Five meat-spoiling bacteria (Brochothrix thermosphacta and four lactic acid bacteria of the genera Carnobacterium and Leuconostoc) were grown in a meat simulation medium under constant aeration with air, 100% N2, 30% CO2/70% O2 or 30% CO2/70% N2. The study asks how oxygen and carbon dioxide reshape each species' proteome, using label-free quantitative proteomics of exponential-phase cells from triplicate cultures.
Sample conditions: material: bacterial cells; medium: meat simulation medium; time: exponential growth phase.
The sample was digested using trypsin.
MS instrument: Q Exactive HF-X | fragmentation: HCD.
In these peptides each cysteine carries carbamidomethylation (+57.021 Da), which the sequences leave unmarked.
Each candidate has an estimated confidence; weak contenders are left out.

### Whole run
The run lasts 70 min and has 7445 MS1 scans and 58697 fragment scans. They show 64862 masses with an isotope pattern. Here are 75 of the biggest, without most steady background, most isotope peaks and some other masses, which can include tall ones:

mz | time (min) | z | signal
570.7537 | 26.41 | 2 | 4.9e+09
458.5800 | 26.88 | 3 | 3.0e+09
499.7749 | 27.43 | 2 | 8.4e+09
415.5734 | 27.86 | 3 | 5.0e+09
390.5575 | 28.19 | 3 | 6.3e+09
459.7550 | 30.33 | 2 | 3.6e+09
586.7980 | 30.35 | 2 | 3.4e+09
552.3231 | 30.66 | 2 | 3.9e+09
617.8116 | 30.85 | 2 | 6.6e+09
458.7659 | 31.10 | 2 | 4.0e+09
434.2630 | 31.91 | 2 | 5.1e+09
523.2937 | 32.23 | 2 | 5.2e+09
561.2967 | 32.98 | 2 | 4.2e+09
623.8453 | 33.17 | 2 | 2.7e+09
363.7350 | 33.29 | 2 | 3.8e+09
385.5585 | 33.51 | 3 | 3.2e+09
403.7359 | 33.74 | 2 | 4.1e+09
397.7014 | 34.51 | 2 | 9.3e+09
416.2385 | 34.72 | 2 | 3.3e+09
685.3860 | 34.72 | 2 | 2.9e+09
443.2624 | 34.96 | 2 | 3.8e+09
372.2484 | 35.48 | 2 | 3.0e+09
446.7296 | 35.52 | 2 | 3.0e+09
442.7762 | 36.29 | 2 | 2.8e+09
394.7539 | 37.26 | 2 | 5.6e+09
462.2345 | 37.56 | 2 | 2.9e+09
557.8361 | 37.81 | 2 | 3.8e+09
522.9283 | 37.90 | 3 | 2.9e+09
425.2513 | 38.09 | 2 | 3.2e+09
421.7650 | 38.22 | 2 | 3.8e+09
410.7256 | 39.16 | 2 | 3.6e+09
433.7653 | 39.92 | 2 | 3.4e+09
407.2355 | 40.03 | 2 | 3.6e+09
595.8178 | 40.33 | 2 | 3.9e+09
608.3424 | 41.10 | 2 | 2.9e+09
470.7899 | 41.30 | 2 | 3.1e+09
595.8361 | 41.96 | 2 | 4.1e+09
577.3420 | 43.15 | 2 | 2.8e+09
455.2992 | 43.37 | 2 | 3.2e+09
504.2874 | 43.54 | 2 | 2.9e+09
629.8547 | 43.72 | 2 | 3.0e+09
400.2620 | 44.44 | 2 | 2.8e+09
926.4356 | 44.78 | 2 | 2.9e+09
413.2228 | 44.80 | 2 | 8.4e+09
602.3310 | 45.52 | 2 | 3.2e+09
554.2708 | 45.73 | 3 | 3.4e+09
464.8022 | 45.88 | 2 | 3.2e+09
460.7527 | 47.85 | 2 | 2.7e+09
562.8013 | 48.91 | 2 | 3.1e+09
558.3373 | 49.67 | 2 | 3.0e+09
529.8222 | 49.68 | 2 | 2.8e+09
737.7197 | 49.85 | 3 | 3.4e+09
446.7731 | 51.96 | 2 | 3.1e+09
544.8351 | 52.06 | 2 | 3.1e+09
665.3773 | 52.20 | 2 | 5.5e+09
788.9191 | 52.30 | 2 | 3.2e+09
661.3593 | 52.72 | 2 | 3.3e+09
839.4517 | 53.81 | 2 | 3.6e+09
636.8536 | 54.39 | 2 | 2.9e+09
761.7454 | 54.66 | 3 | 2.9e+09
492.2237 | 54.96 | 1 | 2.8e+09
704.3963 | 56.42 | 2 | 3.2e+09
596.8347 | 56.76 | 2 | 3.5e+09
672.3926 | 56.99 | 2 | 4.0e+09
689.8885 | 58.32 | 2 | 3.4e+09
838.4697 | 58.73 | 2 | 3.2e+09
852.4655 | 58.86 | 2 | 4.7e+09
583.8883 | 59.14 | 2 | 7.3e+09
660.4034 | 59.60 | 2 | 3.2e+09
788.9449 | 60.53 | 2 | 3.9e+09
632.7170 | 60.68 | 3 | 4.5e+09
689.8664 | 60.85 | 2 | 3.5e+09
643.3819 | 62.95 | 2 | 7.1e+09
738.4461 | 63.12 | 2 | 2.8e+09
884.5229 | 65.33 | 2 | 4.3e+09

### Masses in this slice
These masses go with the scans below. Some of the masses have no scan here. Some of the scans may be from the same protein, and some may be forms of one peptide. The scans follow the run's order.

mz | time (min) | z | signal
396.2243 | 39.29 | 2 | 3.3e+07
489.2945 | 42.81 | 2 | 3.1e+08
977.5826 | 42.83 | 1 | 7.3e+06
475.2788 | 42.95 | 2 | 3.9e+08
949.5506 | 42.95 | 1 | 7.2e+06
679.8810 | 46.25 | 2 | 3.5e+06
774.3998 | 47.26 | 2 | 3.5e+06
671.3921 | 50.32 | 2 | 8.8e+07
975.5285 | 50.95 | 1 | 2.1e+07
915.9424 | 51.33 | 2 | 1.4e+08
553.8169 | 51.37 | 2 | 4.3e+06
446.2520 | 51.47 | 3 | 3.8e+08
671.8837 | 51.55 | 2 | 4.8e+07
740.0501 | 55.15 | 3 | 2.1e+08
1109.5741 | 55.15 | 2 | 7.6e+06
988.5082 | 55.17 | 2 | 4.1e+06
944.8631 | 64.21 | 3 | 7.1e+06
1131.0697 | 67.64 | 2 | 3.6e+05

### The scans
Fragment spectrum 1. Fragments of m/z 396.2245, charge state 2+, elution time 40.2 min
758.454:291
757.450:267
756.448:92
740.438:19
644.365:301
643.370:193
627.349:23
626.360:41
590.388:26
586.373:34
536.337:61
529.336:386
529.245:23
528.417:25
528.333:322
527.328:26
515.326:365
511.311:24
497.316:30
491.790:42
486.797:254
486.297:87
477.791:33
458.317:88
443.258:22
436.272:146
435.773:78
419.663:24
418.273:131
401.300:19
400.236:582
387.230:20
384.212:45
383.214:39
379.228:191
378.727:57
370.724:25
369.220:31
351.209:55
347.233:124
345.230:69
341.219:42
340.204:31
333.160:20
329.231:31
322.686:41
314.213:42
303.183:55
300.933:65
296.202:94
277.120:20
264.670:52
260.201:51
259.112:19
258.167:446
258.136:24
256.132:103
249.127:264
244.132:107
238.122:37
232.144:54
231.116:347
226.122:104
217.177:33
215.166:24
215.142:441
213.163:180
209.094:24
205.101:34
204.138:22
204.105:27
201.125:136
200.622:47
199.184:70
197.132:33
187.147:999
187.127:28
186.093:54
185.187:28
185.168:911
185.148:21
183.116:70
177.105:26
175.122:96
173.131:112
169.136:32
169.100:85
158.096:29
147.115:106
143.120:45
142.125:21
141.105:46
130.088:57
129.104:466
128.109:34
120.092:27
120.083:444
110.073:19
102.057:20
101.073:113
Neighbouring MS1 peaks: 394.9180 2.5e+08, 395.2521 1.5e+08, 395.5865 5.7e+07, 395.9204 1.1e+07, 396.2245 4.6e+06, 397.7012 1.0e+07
Peak annotations: [(147.115, "y1 +K"), (260.201, "y2 +L"), (347.233, "y3 +S"), (418.273, "y4 +A"), (515.326, "y5 +P"), (258.167, "y5++"), (277.120, "b2 +EF"), (129.104, "y1-H2O"), (130.088, "y1-NH3"), (201.125, "y4-NH3++"), (497.316, "y5-H2O"), (259.112, "b2-H2O"), (102.057, "a1"), (249.127, "a2"), (238.122, "internal PAS-H2O"), (256.132, "internal PAS"), (369.220, "internal PASL"), (120.083, "immonium F")]
Top hit: EFPASLK
Confidence in the match: probable, 85%
Next best: FEPASLK, outside chance, 5%
The order of two neighbouring residues is in doubt.
Protein: Adenylosuccinate synthetase (purA, A0A1D2LGJ9)
Probable co-eluting peptide: LVTLLDKPAGR (3+, m/z 394.92): y1 175.122, b2 213.163, y2 232.144, y3 303.183, b3 314.213, y4 400.236, y5 528.333, y7 756.448

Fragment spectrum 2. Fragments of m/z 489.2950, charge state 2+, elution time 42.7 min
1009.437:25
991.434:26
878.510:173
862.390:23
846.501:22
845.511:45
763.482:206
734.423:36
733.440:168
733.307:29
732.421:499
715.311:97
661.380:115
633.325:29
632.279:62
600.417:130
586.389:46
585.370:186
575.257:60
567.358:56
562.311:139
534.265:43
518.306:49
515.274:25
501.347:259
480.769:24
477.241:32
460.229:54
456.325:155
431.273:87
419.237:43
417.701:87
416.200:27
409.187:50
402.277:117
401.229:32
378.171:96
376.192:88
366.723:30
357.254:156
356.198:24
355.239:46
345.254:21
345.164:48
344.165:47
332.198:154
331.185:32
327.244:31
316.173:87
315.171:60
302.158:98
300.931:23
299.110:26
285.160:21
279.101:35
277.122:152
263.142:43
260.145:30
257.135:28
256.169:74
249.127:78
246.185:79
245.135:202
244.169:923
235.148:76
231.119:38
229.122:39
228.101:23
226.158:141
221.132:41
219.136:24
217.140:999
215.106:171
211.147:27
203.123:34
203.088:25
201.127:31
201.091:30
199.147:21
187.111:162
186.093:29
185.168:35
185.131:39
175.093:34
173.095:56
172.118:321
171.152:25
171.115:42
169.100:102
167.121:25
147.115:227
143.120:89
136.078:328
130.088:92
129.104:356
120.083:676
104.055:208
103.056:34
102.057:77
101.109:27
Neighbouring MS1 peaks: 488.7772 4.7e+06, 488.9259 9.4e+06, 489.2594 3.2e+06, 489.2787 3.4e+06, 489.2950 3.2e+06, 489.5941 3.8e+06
Peak annotations: [(147.115, "y1 +K"), (246.185, "y2 +V"), (345.254, "y3 +V"), (402.277, "y4 +G"), (501.347, "y5 +V"), (600.417, "y6 +V"), (763.482, "y7 +Y"), (878.510, "y8 +D"), (215.106, "b2 +VD"), (378.171, "b3 +Y"), (477.241, "b4 +V"), (129.104, "y1-H2O"), (130.088, "y1-NH3"), (327.244, "y3-H2O"), (187.111, "a2"), (256.169, "internal VVG"), (355.239, "internal VVGV"), (419.237, "internal YVVG"), (101.109, "immonium K"), (136.078, "immonium Y")]
Top hit: VDYVVGVVK
Confidence in the match: secure, 99%
Protein: Adenylosuccinate synthetase (purA, A0A1D2LGJ9)

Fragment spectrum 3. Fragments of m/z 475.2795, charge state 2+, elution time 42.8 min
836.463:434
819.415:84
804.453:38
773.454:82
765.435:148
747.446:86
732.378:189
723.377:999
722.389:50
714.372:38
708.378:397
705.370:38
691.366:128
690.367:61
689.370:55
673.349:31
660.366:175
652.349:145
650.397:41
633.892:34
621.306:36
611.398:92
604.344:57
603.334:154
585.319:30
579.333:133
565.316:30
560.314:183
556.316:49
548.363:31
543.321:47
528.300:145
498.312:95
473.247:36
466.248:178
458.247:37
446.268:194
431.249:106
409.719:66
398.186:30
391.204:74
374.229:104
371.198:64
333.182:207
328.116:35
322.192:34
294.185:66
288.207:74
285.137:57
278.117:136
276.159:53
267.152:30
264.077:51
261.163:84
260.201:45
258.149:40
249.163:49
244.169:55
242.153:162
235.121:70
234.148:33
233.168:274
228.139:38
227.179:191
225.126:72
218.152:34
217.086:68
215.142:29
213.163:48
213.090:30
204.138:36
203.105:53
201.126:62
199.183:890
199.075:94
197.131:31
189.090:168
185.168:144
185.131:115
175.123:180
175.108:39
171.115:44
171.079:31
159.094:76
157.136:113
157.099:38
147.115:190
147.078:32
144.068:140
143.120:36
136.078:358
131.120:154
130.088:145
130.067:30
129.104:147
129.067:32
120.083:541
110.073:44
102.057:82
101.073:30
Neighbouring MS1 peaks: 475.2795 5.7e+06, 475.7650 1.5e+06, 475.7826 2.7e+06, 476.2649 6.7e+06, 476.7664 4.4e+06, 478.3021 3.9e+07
Peak annotations: [(147.115, "y1 +K"), (276.159, "y2 +E"), (333.182, "y3 +G"), (446.268, "y4 +L"), (560.314, "y5 +N"), (723.377, "y6 +Y"), (836.463, "y7 +L"), (227.179, "b2 +LL"), (129.104, "y1-H2O"), (130.088, "y1-NH3"), (258.149, "y2-H2O"), (705.370, "y6-H2O"), (199.183, "a2"), (391.204, "internal LYN"), (102.057, "immonium E"), (136.078, "immonium Y")]
Top hit: LLYNLGEK
Confidence in the match: secure, 99%
Protein: Adenylosuccinate synthetase (purA, A0A1D2LGJ9)

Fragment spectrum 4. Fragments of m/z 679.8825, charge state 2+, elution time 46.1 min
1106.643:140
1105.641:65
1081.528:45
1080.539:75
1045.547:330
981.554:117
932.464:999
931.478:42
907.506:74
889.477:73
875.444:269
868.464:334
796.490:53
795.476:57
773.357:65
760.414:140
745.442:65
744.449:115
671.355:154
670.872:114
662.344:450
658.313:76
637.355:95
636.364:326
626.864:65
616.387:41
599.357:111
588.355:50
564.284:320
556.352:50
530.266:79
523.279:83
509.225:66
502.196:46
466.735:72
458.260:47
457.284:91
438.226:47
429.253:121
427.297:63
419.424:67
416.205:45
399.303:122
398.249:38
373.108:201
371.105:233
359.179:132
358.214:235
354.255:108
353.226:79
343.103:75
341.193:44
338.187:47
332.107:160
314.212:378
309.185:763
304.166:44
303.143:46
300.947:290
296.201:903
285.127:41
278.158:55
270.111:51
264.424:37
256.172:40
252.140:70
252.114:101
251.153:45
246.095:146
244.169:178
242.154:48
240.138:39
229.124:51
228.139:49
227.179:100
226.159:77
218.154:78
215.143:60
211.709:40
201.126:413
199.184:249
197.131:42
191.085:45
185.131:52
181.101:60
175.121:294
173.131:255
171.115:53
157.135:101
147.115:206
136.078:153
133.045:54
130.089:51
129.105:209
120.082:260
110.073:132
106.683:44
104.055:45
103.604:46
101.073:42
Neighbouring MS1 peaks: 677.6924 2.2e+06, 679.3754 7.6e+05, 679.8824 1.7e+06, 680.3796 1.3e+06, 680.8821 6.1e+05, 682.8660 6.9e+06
Peak annotations: [(147.115, "y1 +K"), (244.169, "y2 +P"), (358.214, "y3 +N"), (457.284, "y4 +V"), (556.352, "y5 +V"), (760.414, "y7 +GM[Oxidation]"), (875.444, "y8 +N[Deamidated]"), (438.226, "y8++"), (932.464, "y9 +G"), (466.735, "y9++"), (1045.547, "y10 +I"), (523.279, "y10++"), (201.126, "b2 +LS"), (314.212, "b3 +I"), (427.297, "b4 +I"), (129.105, "y1-H2O"), (130.089, "y1-NH3"), (226.159, "y2-H2O"), (868.464, "y9-CH4SO"), (981.554, "y10-CH4SO"), (296.201, "b3-H2O"), (173.131, "a2"), (399.303, "a4"), (670.872, "prec-H2O++"), (104.055, "immonium M")]
Top hit: LSIIGN[Deamidated]GM[Oxidation]VVNPK
Confidence in the match: secure, 99%
Protein: Adenylosuccinate synthetase (purA, A0A1D2LGJ9)

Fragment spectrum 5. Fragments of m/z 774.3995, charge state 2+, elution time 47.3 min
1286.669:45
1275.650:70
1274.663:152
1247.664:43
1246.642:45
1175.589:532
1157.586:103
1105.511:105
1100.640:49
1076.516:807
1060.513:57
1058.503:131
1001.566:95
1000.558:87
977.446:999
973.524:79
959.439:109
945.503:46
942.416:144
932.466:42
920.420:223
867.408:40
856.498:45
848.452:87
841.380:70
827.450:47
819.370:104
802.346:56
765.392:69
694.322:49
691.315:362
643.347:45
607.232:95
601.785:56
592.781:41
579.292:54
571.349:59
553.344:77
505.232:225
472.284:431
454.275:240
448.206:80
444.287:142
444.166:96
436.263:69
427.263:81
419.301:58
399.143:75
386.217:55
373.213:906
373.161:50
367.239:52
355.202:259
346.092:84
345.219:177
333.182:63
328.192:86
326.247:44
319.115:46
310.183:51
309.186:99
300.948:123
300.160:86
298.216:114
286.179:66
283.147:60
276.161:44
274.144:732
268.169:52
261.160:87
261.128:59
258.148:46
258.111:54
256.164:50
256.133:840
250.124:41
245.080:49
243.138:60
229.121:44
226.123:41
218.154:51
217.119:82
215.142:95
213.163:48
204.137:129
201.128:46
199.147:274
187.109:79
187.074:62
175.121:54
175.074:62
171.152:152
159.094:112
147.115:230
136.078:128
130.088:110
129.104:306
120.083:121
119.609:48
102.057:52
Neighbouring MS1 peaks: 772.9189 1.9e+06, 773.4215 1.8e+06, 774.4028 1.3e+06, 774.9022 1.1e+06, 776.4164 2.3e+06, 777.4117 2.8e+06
Peak annotations: [(147.115, "y1 +K"), (204.137, "y2 +G"), (333.182, "y3 +E"), (448.206, "y4 +D"), (505.232, "y5 +G"), (691.315, "y6 +W"), (819.370, "y7 +Q"), (920.420, "y8 +T"), (977.446, "y9 +G"), (1076.516, "y10 +V"), (1175.589, "y11 +V"), (1274.663, "y12 +V"), (175.074, "b2 +SS"), (274.144, "b3 +V"), (373.213, "b4 +V"), (472.284, "b5 +V"), (571.349, "b6 +V"), (129.104, "y1-H2O"), (130.088, "y1-NH3"), (187.109, "y2-NH3"), (802.346, "y7-NH3"), (959.439, "y9-H2O"), (1058.503, "y10-H2O"), (1157.586, "y11-H2O"), (579.292, "y11-H2O++"), (256.133, "b3-H2O"), (355.202, "b4-H2O"), (454.275, "b5-H2O"), (553.344, "b6-H2O"), (345.219, "a4"), (444.287, "a5"), (765.392, "prec-H2O++"), (171.152, "internal VV-CO"), (187.074, "internal EG"), (199.147, "internal VV"), (245.080, "internal DE"), (258.148, "internal VGT"), (268.169, "internal SVV-H2O"), (286.179, "internal SVV"), (298.216, "internal VVV"), (102.057, "immonium E"), (159.094, "immonium W")]
Top hit: SSVVVVGTQWGDEGK
Confidence in the match: secure, 99%
Protein: Adenylosuccinate synthetase (purA, A0A1D2LGJ9)

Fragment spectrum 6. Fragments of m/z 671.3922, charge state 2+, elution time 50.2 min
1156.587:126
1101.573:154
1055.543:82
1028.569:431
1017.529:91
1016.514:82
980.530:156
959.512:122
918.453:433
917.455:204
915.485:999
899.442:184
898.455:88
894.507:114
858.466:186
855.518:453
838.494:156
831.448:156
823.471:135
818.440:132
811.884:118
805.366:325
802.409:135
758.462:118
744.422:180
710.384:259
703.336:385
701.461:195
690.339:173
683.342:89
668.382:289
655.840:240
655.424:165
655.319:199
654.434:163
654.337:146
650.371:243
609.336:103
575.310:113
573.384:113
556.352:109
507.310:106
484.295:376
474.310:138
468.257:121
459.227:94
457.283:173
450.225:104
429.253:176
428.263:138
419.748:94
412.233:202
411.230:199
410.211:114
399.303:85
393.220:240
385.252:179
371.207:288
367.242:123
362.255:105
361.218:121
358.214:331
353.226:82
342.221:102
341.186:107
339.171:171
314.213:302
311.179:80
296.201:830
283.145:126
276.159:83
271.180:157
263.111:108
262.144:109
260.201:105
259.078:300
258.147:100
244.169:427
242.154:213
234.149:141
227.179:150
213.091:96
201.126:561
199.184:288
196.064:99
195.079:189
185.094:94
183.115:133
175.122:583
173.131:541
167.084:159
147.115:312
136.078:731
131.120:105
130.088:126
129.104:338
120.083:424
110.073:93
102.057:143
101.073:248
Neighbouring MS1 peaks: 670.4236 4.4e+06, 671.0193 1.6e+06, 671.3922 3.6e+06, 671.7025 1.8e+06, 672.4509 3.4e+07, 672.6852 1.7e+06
Compared with scan 4, the neutral mass is about 16.98 Da lighter. The peaks in common include scan 4's b2, b3, y1, y2, y3, y4 and y5. Moved by the same mass: that scan's y8 to 858.466, y9 to 915.485, y10 to 1028.569.
Peak annotations: [(147.115, "y1 +K"), (244.169, "y2 +P"), (358.214, "y3 +N"), (457.283, "y4 +V"), (556.352, "y5 +V"), (744.422, "y7 +GM"), (858.466, "y8 +N"), (915.485, "y9 +G"), (1028.569, "y10 +I"), (201.126, "b2 +LS"), (314.213, "b3 +I"), (129.104, "y1-H2O"), (130.088, "y1-NH3"), (341.186, "y3-NH3"), (898.455, "y9-NH3"), (183.115, "b2-H2O"), (296.201, "b3-H2O"), (173.131, "a2")]
Top hit: LSIIGNGMVVNPK
Confidence in the match: secure, 99%
Protein: Adenylosuccinate synthetase (purA, A0A1D2LGJ9)
Probable co-eluting peptide: SLEKNELSSEAITTFVDK (3+, m/z 671.02): y2 262.144, y5 609.336, y6 710.384, y7 823.471, y8 894.507

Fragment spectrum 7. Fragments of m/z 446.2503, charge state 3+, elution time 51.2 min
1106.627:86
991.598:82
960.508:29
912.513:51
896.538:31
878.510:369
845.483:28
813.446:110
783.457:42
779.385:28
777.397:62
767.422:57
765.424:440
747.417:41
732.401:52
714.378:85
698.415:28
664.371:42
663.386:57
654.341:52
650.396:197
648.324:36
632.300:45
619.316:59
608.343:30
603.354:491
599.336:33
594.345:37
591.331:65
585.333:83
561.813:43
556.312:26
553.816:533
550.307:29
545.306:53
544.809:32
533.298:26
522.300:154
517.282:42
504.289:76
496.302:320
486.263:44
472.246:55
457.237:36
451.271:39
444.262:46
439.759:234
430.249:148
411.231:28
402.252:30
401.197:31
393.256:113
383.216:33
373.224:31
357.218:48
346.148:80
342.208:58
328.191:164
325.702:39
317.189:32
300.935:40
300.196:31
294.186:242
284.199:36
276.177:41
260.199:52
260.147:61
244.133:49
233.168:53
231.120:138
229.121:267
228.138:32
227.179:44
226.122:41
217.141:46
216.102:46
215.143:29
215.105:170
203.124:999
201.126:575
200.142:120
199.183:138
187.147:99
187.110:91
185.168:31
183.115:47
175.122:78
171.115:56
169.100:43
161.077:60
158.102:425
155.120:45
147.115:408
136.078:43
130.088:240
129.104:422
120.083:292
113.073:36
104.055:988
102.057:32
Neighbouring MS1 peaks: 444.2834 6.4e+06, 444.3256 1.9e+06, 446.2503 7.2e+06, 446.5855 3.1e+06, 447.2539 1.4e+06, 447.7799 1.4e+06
Peak annotations: [(147.115, "y1 +K"), (294.186, "y2 +F"), (393.256, "y3 +V"), (522.300, "y4 +E"), (650.396, "y5 +K"), (325.702, "y5++"), (765.424, "y6 +D"), (383.216, "y6++"), (878.510, "y7 +L"), (439.759, "y7++"), (991.598, "y8 +L"), (496.302, "y8++"), (1106.627, "y9 +D"), (553.816, "y9++"), (603.354, "y10++ +V"), (231.120, "b2 +MV"), (346.148, "b3 +D"), (129.104, "y1-H2O"), (130.088, "y1-NH3"), (276.177, "y2-H2O"), (504.289, "y4-H2O"), (317.189, "y5-NH3++"), (747.417, "y6-H2O"), (544.809, "y9-H2O++"), (545.306, "y9-NH3++"), (594.345, "y10-H2O++"), (203.124, "a2"), (187.110, "internal VD-CO"), (199.183, "internal LL-CO"), (201.126, "internal DL-CO"), (215.105, "internal VD"), (227.179, "internal LL"), (229.121, "internal DL"), (244.133, "internal DK"), (328.191, "internal VDL"), (342.208, "internal DLL"), (357.218, "internal LDK"), (457.237, "internal DLLD"), (472.246, "internal DKEV"), (486.263, "internal LDKE"), (102.057, "immonium E"), (104.055, "immonium M"), (120.083, "immonium F")]
Top hit: MVDLLDKEVFK
Confidence in the match: secure, 99%
Protein: Adenylosuccinate synthetase (purA, A0A1D2LGJ9)

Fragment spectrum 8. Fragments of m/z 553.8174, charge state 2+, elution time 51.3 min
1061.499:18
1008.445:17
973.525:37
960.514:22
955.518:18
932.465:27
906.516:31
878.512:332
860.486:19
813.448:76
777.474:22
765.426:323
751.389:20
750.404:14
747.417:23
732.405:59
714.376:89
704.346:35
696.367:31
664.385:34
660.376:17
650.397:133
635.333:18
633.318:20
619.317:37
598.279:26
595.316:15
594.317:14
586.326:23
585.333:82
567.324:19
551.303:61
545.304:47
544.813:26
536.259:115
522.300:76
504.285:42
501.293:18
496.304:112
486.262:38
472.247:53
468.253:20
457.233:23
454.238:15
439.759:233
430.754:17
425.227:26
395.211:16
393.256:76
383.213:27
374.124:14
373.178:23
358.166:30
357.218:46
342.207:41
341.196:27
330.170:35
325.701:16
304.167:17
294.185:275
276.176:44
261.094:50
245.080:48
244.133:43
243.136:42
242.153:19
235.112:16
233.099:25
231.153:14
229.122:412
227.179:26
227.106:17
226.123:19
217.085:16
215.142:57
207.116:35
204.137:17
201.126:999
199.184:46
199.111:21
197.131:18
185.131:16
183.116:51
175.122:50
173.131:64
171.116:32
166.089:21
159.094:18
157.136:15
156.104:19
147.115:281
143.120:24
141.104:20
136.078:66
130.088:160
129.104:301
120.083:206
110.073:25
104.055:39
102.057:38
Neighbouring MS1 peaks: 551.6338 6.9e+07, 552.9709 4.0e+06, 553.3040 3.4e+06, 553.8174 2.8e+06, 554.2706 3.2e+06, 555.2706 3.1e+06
Relative to scan 7, this peptide measures about 230.11 Da lighter. Shared peaks include that scan's y4, y5, y5++, y6, y6++, y7, y7++ and y8++.
Peak annotations: [(147.115, "y1 +K"), (294.185, "y2 +F"), (393.256, "y3 +V"), (522.300, "y4 +E"), (650.397, "y5 +K"), (325.701, "y5++"), (765.426, "y6 +D"), (383.213, "y6++"), (878.512, "y7 +L"), (439.759, "y7++"), (496.304, "y8++ +L"), (229.122, "b2 +DL"), (342.207, "b3 +L"), (457.233, "b4 +D"), (585.333, "b5 +K"), (714.376, "b6 +E"), (813.448, "b7 +V"), (960.514, "b8 +F"), (129.104, "y1-H2O"), (130.088, "y1-NH3"), (276.176, "y2-H2O"), (504.285, "y4-H2O"), (747.417, "y6-H2O"), (430.754, "y7-H2O++"), (567.324, "b5-H2O"), (696.367, "b6-H2O"), (472.247, "b8-NH3++"), (201.126, "a2"), (544.813, "prec-H2O++"), (545.304, "prec-NH3++"), (199.184, "internal LL-CO"), (227.179, "internal LL"), (244.133, "internal DK"), (357.218, "internal LDK"), (373.178, "internal DKE"), (486.262, "internal LDKE"), (102.057, "immonium E"), (120.083, "immonium F")]
Top hit: DLLDKEVFK
Confidence in the match: secure, 99%
Protein: Adenylosuccinate synthetase (purA, A0A1D2LGJ9)

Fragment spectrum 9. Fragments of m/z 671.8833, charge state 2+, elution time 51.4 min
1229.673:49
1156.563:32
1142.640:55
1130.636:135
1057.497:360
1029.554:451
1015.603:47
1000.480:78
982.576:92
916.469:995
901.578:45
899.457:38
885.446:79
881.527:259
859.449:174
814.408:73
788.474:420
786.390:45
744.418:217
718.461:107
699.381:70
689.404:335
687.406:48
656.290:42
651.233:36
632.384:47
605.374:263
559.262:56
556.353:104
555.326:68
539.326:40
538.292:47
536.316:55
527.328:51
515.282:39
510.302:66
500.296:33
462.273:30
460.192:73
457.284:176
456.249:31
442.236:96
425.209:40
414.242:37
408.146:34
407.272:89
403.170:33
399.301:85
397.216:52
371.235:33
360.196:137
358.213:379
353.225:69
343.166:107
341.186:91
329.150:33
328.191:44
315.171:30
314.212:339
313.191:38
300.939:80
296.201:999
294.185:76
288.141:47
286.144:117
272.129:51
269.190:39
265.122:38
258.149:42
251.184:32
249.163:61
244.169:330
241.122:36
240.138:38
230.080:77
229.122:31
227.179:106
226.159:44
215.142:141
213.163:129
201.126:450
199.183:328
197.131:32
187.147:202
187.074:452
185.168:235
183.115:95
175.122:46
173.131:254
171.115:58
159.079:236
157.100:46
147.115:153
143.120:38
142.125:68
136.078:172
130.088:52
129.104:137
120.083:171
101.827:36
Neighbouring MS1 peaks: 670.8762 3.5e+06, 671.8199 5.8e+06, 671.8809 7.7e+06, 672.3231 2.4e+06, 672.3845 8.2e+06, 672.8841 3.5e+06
Compared with scan 6, the neutral mass is about 0.98 Da heavier. The peaks in common include that scan's b2, b3, y1, y2, y3, y4, y5 and y7. Shifted by that mass: that scan's y8 to 859.449, y9 to 916.469, y10 to 1029.554.
Peak annotations: [(147.115, "y1 +K"), (244.169, "y2 +P"), (358.213, "y3 +N"), (457.284, "y4 +V"), (556.353, "y5 +V"), (744.418, "y7 +GM"), (859.449, "y8 +N[Deamidated]"), (916.469, "y9 +G"), (1029.554, "y10 +I"), (515.282, "y10++"), (1142.640, "y11 +I"), (1229.673, "y12 +S"), (201.126, "b2 +LS"), (314.212, "b3 +I"), (129.104, "y1-H2O"), (130.088, "y1-NH3"), (226.159, "y2-H2O"), (341.186, "y3-NH3"), (539.326, "y5-NH3"), (183.115, "b2-H2O"), (296.201, "b3-H2O"), (173.131, "a2"), (143.120, "internal IG-CO"), (171.115, "internal IG"), (199.183, "internal II-CO"), (227.179, "internal II"), (230.080, "internal GN[Deamidated]G"), (286.144, "internal IGN[Deamidated]"), (288.141, "internal GMV"), (313.191, "internal VVN"), (343.166, "internal IGN[Deamidated]G"), (371.235, "internal SIIG"), (403.170, "internal N[Deamidated]GMV")]
Top hit: LSIIGN[Deamidated]GMVVNPK
Confidence in the match: secure, 99%
Protein: Adenylosuccinate synthetase (purA, A0A1D2LGJ9)

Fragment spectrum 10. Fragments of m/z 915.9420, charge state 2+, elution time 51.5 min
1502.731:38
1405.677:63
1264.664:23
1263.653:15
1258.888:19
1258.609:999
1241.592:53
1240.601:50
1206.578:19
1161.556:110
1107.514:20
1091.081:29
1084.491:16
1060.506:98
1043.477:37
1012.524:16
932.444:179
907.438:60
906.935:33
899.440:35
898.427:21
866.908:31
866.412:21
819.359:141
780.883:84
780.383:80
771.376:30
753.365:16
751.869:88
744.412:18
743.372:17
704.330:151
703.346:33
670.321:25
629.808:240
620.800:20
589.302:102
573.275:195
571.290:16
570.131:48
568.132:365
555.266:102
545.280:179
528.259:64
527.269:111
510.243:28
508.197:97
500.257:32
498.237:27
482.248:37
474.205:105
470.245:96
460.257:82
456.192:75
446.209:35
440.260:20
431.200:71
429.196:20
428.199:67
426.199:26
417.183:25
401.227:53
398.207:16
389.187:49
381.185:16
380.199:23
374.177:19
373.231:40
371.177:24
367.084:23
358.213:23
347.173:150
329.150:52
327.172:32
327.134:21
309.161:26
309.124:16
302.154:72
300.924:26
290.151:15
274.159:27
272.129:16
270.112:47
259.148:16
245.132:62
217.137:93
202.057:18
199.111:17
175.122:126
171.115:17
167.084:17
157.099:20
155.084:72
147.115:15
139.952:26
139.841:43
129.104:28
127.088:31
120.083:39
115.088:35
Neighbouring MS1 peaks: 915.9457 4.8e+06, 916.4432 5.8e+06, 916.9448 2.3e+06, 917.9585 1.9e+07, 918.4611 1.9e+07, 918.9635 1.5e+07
Peak annotations: [(175.122, "y1 +R"), (290.151, "y2 +D"), (347.173, "y3 +G"), (460.257, "y4 +I"), (589.302, "y5 +E"), (704.330, "y6 +D"), (819.359, "y7 +D"), (932.444, "y8 +L"), (1060.506, "y9 +Q"), (1161.556, "y10 +T"), (1258.609, "y11 +P"), (629.808, "y11++"), (1405.677, "y12 +F"), (703.346, "y12++"), (1502.731, "y13 +P"), (751.869, "y13++"), (780.383, "y14++ +G"), (866.412, "y16++ +GD"), (157.099, "b2 +VG"), (272.129, "b3 +D"), (329.150, "b4 +G"), (573.275, "b6 +PF"), (771.376, "b8 +PT"), (899.440, "b9 +Q"), (1012.524, "b10 +L"), (571.290, "y5-H2O"), (1043.477, "y9-NH3"), (1240.601, "y11-H2O"), (1241.592, "y11-NH3"), (620.800, "y11-H2O++"), (555.266, "b6-H2O"), (753.365, "b8-H2O"), (129.104, "a2"), (545.280, "a6"), (906.935, "prec-H2O++"), (127.088, "internal GP-CO"), (155.084, "internal GP"), (171.115, "internal IG"), (199.111, "internal PT"), (217.137, "internal PF-CO"), (245.132, "internal PF"), (270.112, "internal DGP"), (302.154, "internal GPF"), (309.161, "internal PTQ-H2O"), (327.134, "internal GDGP"), (327.172, "internal PTQ"), (417.183, "internal DGPF"), (440.260, "internal PTQL"), (120.083, "immonium F"), (780.883, "y14++ M+1"), (866.908, "y16++ M+1"), (907.438, "prec-H2O++ M+1")]
Top hit: VGDGPFPTQLDDEIGDR
Confidence in the match: secure, 99%
Protein: Adenylosuccinate synthetase (purA, A0A1D2LGJ9)

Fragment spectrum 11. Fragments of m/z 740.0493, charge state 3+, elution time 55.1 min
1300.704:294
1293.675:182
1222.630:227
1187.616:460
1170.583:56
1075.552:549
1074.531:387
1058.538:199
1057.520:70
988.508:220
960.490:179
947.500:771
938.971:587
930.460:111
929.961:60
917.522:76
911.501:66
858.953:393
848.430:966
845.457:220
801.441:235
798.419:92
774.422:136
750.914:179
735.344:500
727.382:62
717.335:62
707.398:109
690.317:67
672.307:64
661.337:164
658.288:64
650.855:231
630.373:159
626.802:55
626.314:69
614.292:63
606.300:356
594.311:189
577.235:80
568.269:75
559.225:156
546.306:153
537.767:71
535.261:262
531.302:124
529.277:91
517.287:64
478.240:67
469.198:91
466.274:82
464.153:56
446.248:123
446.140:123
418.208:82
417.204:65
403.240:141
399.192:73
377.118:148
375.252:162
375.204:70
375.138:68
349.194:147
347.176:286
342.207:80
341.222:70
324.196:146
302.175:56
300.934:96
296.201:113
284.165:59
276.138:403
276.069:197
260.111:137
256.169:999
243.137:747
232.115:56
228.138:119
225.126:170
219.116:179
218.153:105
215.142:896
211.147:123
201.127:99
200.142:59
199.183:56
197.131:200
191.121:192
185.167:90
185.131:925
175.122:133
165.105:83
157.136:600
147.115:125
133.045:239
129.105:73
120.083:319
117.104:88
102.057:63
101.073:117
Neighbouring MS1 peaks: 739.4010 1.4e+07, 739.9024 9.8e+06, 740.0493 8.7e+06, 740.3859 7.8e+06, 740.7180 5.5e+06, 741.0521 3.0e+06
Peak annotations: [(175.122, "y1 +R"), (546.306, "y4 +ENK"), (661.337, "y5 +D"), (774.422, "y6 +L"), (845.457, "y7 +A"), (960.490, "y8 +D"), (1074.531, "y9 +N"), (537.767, "y9++"), (1187.616, "y10 +L"), (594.311, "y10++"), (1300.704, "y11 +I"), (650.855, "y11++"), (707.398, "y12++ +I"), (750.914, "y13++ +S"), (801.441, "y14++ +T"), (858.953, "y15++ +D"), (938.971, "y16++ +C"), (626.314, "y16+++"), (988.508, "y17++ +V"), (243.137, "b2 +EL"), (342.207, "b3 +V"), (529.277, "y4-NH3"), (1170.583, "y10-NH3"), (929.961, "y16-H2O++"), (930.460, "y16-NH3++"), (225.126, "b2-H2O"), (324.196, "b3-H2O"), (102.057, "a1"), (215.142, "a2"), (284.165, "internal TSI-H2O"), (302.175, "internal TSI"), (341.222, "internal ILN"), (375.138, "internal VCD"), (377.118, "internal CDT"), (417.204, "internal DTSI"), (464.153, "internal CDTS"), (133.045, "immonium C(cam)")]
Top hit: ELVCDTSIILNDALDENKR
Confidence in the match: secure, 99%
Protein: Adenylosuccinate synthetase (purA, A0A1D2LGJ9)
Probable co-eluting peptide: ALAFQVIEAGEMAK (2+, m/z 739.40): y1 147.115, b2 185.131, y2 218.153, b3 256.169, y3 349.194, b4 403.240, y4 478.240, b5 531.302, y5 535.261, y6 606.300, b6 630.373, y7 735.344, y8 848.430, y9 947.500, y11 1222.630, y12 1293.675

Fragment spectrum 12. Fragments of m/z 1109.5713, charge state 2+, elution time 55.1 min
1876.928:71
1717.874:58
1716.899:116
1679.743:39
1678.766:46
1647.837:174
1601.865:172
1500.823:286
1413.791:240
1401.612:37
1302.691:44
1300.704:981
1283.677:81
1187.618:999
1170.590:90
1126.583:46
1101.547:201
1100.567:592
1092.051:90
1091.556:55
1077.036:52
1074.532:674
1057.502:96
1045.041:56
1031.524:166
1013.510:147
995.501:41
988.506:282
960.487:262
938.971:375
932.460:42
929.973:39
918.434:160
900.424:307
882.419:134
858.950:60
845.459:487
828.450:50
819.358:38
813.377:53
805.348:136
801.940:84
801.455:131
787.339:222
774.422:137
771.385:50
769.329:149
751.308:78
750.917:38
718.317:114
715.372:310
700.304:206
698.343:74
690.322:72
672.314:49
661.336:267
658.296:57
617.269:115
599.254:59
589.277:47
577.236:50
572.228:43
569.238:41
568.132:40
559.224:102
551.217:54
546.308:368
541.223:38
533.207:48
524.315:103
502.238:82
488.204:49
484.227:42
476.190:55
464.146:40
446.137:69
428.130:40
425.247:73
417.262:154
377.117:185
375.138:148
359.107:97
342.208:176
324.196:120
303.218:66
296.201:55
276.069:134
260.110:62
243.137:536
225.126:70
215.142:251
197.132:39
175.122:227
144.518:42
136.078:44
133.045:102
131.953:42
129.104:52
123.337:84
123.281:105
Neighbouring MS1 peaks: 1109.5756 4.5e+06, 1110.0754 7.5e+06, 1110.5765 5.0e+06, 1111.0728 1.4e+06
Same neutral mass as scan 11, at another charge and at about the same time. The peaks in common include that scan's y8, y9, y10, y11, y13++, y15++, y16++ and y17++.
Peak annotations: [(175.122, "y1 +R"), (303.218, "y2 +K"), (417.262, "y3 +N"), (546.308, "y4 +E"), (661.336, "y5 +D"), (774.422, "y6 +L"), (845.459, "y7 +A"), (960.487, "y8 +D"), (1074.532, "y9 +N"), (1187.618, "y10 +L"), (1300.704, "y11 +I"), (1413.791, "y12 +I"), (1500.823, "y13 +S"), (750.917, "y13++"), (1601.865, "y14 +T"), (1716.899, "y15 +D"), (858.950, "y15++"), (1876.928, "y16 +C"), (938.971, "y16++"), (988.506, "y17++ +V"), (1045.041, "y18++ +L"), (243.137, "b2 +EL"), (342.208, "b3 +V"), (502.238, "b4 +C"), (617.269, "b5 +D"), (718.317, "b6 +T"), (805.348, "b7 +S"), (918.434, "b8 +I"), (1031.524, "b9 +I"), (1057.502, "y9-NH3"), (1170.590, "y10-NH3"), (1283.677, "y11-NH3"), (929.973, "y16-H2O++"), (225.126, "b2-H2O"), (324.196, "b3-H2O"), (484.227, "b4-H2O"), (599.254, "b5-H2O"), (700.304, "b6-H2O"), (787.339, "b7-H2O"), (900.424, "b8-H2O"), (1013.510, "b9-H2O"), (215.142, "a2"), (589.277, "a5"), (690.322, "a6"), (1100.567, "prec-H2O++"), (260.110, "internal VC"), (276.069, "internal CD"), (359.107, "internal CDT-H2O"), (375.138, "internal VCD"), (377.117, "internal CDT"), (476.190, "internal VCDT"), (133.045, "immonium C(cam)")]
Top hit: ELVCDTSIILNDALDENKR
Confidence in the match: secure, 99%
Protein: Adenylosuccinate synthetase (purA, A0A1D2LGJ9)

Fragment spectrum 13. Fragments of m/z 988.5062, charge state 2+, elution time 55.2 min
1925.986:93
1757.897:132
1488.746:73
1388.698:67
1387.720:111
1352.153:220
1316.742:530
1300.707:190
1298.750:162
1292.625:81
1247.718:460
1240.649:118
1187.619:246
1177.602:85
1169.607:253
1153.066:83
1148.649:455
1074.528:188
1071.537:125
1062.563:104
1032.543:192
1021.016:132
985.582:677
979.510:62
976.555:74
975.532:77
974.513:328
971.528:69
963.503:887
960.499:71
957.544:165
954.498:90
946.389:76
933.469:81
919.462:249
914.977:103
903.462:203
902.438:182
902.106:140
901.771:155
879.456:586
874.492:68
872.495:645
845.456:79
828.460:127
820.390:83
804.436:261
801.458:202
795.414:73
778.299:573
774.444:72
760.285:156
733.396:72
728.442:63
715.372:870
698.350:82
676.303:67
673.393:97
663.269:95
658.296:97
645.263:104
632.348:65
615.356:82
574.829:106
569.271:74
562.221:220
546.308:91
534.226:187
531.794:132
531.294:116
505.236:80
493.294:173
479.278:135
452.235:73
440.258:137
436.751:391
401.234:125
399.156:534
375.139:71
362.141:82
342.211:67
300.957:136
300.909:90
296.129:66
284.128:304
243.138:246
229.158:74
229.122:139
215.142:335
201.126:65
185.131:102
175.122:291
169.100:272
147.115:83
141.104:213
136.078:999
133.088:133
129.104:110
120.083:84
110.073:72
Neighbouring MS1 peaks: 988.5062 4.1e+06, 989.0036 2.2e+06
Compared with scan 11, the neutral mass is about 242.13 Da lighter. The two peak together, so the shorter may have broken off the longer in the ion source. Shared peaks include that scan's y1, y4, y7, y9, y10 and y11.
Peak annotations: [(175.122, "y1 +R"), (546.308, "y4 +ENK"), (845.456, "y7 +ALD"), (1074.528, "y9 +ND"), (1187.619, "y10 +L"), (1300.707, "y11 +I"), (375.139, "b3 +VCD"), (676.303, "b6 +TSI"), (1169.607, "y10-H2O"), (658.296, "b6-H2O"), (979.510, "prec-H2O++")]
Top hit: VCDTSIILNDALDENKR
Confidence in the match: probable, 90%
Protein: Adenylosuccinate synthetase (purA, A0A1D2LGJ9)

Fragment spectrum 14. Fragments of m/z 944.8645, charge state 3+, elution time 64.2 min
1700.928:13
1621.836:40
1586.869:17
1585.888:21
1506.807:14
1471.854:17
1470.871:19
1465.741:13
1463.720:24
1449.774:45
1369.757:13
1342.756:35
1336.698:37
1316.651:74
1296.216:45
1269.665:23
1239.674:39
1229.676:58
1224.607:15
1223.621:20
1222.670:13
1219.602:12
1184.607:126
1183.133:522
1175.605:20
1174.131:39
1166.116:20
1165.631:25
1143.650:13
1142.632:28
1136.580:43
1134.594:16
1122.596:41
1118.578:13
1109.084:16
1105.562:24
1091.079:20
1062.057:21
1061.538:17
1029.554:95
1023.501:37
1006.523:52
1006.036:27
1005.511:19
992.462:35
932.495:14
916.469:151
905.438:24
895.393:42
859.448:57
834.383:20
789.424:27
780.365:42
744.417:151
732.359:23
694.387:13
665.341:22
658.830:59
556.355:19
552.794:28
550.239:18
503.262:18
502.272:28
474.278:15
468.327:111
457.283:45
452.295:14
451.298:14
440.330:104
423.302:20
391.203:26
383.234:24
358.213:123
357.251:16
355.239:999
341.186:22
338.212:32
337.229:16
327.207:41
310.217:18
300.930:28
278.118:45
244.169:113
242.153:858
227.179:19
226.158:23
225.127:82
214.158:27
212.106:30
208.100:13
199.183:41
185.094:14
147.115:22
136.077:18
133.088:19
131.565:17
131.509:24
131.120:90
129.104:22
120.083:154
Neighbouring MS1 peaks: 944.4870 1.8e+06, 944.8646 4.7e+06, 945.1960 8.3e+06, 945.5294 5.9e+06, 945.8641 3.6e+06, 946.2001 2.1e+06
Relative to scan 9, the neutral mass is about 1489.82 Da heavier. Recurring here: scan 9's y4, y5, y7, y8, y9, y10, y11 and y12.
Peak annotations: [(147.115, "y1 +K"), (244.169, "y2 +P"), (358.213, "y3 +N"), (457.283, "y4 +V"), (556.355, "y5 +V"), (744.417, "y7 +GM"), (859.448, "y8 +N[Deamidated]"), (916.469, "y9 +G"), (1029.554, "y10 +I"), (1142.632, "y11 +I"), (1229.676, "y12 +S"), (1342.756, "y13 +L"), (1470.871, "y14 +K"), (1585.888, "y15 +D"), (1700.928, "y16 +D"), (932.495, "y17++ +Y"), (1006.036, "y18++ +F"), (1091.079, "y20++ +GI"), (1134.594, "y21++ +S"), (1183.133, "y22++ +P"), (1239.674, "y23++ +I"), (1296.216, "y24++ +L"), (242.153, "b2 +LQ"), (355.239, "b3 +L"), (468.327, "b4 +I"), (129.104, "y1-H2O"), (226.158, "y2-H2O"), (341.186, "y3-NH3"), (1174.131, "y22-H2O++"), (225.127, "b2-NH3"), (337.229, "b3-H2O"), (338.212, "b3-NH3"), (451.298, "b4-NH3"), (1586.869, "b14-NH3"), (214.158, "a2"), (440.330, "a4"), (185.094, "internal PS"), (199.183, "internal LI-CO"), (212.106, "internal NP"), (227.179, "internal LI"), (452.295, "internal QLIP"), (502.272, "internal PSGIF"), (665.341, "internal PSGIFY"), (120.083, "immonium F"), (136.077, "immonium Y")]
Top hit: LQLIPSGIFYDDKLSIIGN[Deamidated]GMVVNPK
Confidence in the match: secure, 99%
Protein: Adenylosuccinate synthetase (purA, A0A1D2LGJ9)

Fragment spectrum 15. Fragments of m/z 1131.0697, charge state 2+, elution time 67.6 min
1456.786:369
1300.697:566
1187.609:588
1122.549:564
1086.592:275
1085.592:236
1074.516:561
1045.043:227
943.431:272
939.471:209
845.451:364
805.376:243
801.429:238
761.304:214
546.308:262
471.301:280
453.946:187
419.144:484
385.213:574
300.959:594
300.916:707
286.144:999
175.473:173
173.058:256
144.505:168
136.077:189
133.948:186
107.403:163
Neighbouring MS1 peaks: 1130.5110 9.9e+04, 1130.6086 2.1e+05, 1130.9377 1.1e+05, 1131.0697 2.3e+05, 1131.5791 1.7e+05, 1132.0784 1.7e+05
Compared with scan 12, the neutral mass is about 43.00 Da heavier. Recurring here: that scan's y4, y7, y11 and y18++. Shifted by that mass: scan 12's b3 to 385.213, b6 to 761.304, b9 to 1074.516.
Peak annotations: [(546.308, "y4"), (845.451, "y7 +ALD"), (1300.697, "y11"), (801.429, "y14++ +TSI"), (1045.043, "y18++"), (173.058, "b1 +[Carbamyl]-E"), (286.144, "b2 +L"), (385.213, "b3 +V"), (761.304, "b6 +CDT"), (1074.516, "b9 +SII"), (1187.609, "b10 +L"), (943.431, "b8-H2O"), (1122.549, "prec-NH3++")]
Top hit: [Carbamyl]-ELVCDTSIILNDALDENKR
Confidence in the match: probable, 90%
Protein: Adenylosuccinate synthetase (purA, A0A1D2LGJ9)

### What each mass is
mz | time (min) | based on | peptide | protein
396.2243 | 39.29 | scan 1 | EFPASLK | purA
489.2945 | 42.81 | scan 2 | VDYVVGVVK | purA
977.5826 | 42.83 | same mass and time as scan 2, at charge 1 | VDYVVGVVK | purA
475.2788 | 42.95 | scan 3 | LLYNLGEK | purA
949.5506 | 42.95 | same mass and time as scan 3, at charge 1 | LLYNLGEK | purA
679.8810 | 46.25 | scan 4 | LSIIGN[Deamidated]GM[Oxidation]VVNPK | purA
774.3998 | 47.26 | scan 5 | SSVVVVGTQWGDEGK | purA
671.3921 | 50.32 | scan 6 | LSIIGNGMVVNPK | purA
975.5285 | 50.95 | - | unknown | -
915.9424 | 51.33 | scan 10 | VGDGPFPTQLDDEIGDR | purA
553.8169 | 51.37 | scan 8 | DLLDKEVFK | purA
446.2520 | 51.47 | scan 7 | MVDLLDKEVFK | purA
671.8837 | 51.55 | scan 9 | LSIIGN[Deamidated]GMVVNPK | purA
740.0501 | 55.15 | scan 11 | ELVCDTSIILNDALDENKR | purA
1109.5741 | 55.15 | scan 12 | ELVCDTSIILNDALDENKR | purA
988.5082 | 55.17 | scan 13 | VCDTSIILNDALDENKR | purA
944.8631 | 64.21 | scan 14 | LQLIPSGIFYDDKLSIIGN[Deamidated]GMVVNPK | purA
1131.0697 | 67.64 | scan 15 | [Carbamyl]-ELVCDTSIILNDALDENKR | purA

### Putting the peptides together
- Scans 1, 2, 3, 4, 5, 6, 7, 8, 9, 10, 11, 12, 13, 14 and 15: 11 peptides of Adenylosuccinate synthetase (purA, A0A1D2LGJ9). These scans cover residues 2-16, 52-77, 147-157, 160-167, 198-216, 258-266, 272-288 and 355-361 of its 429 residues.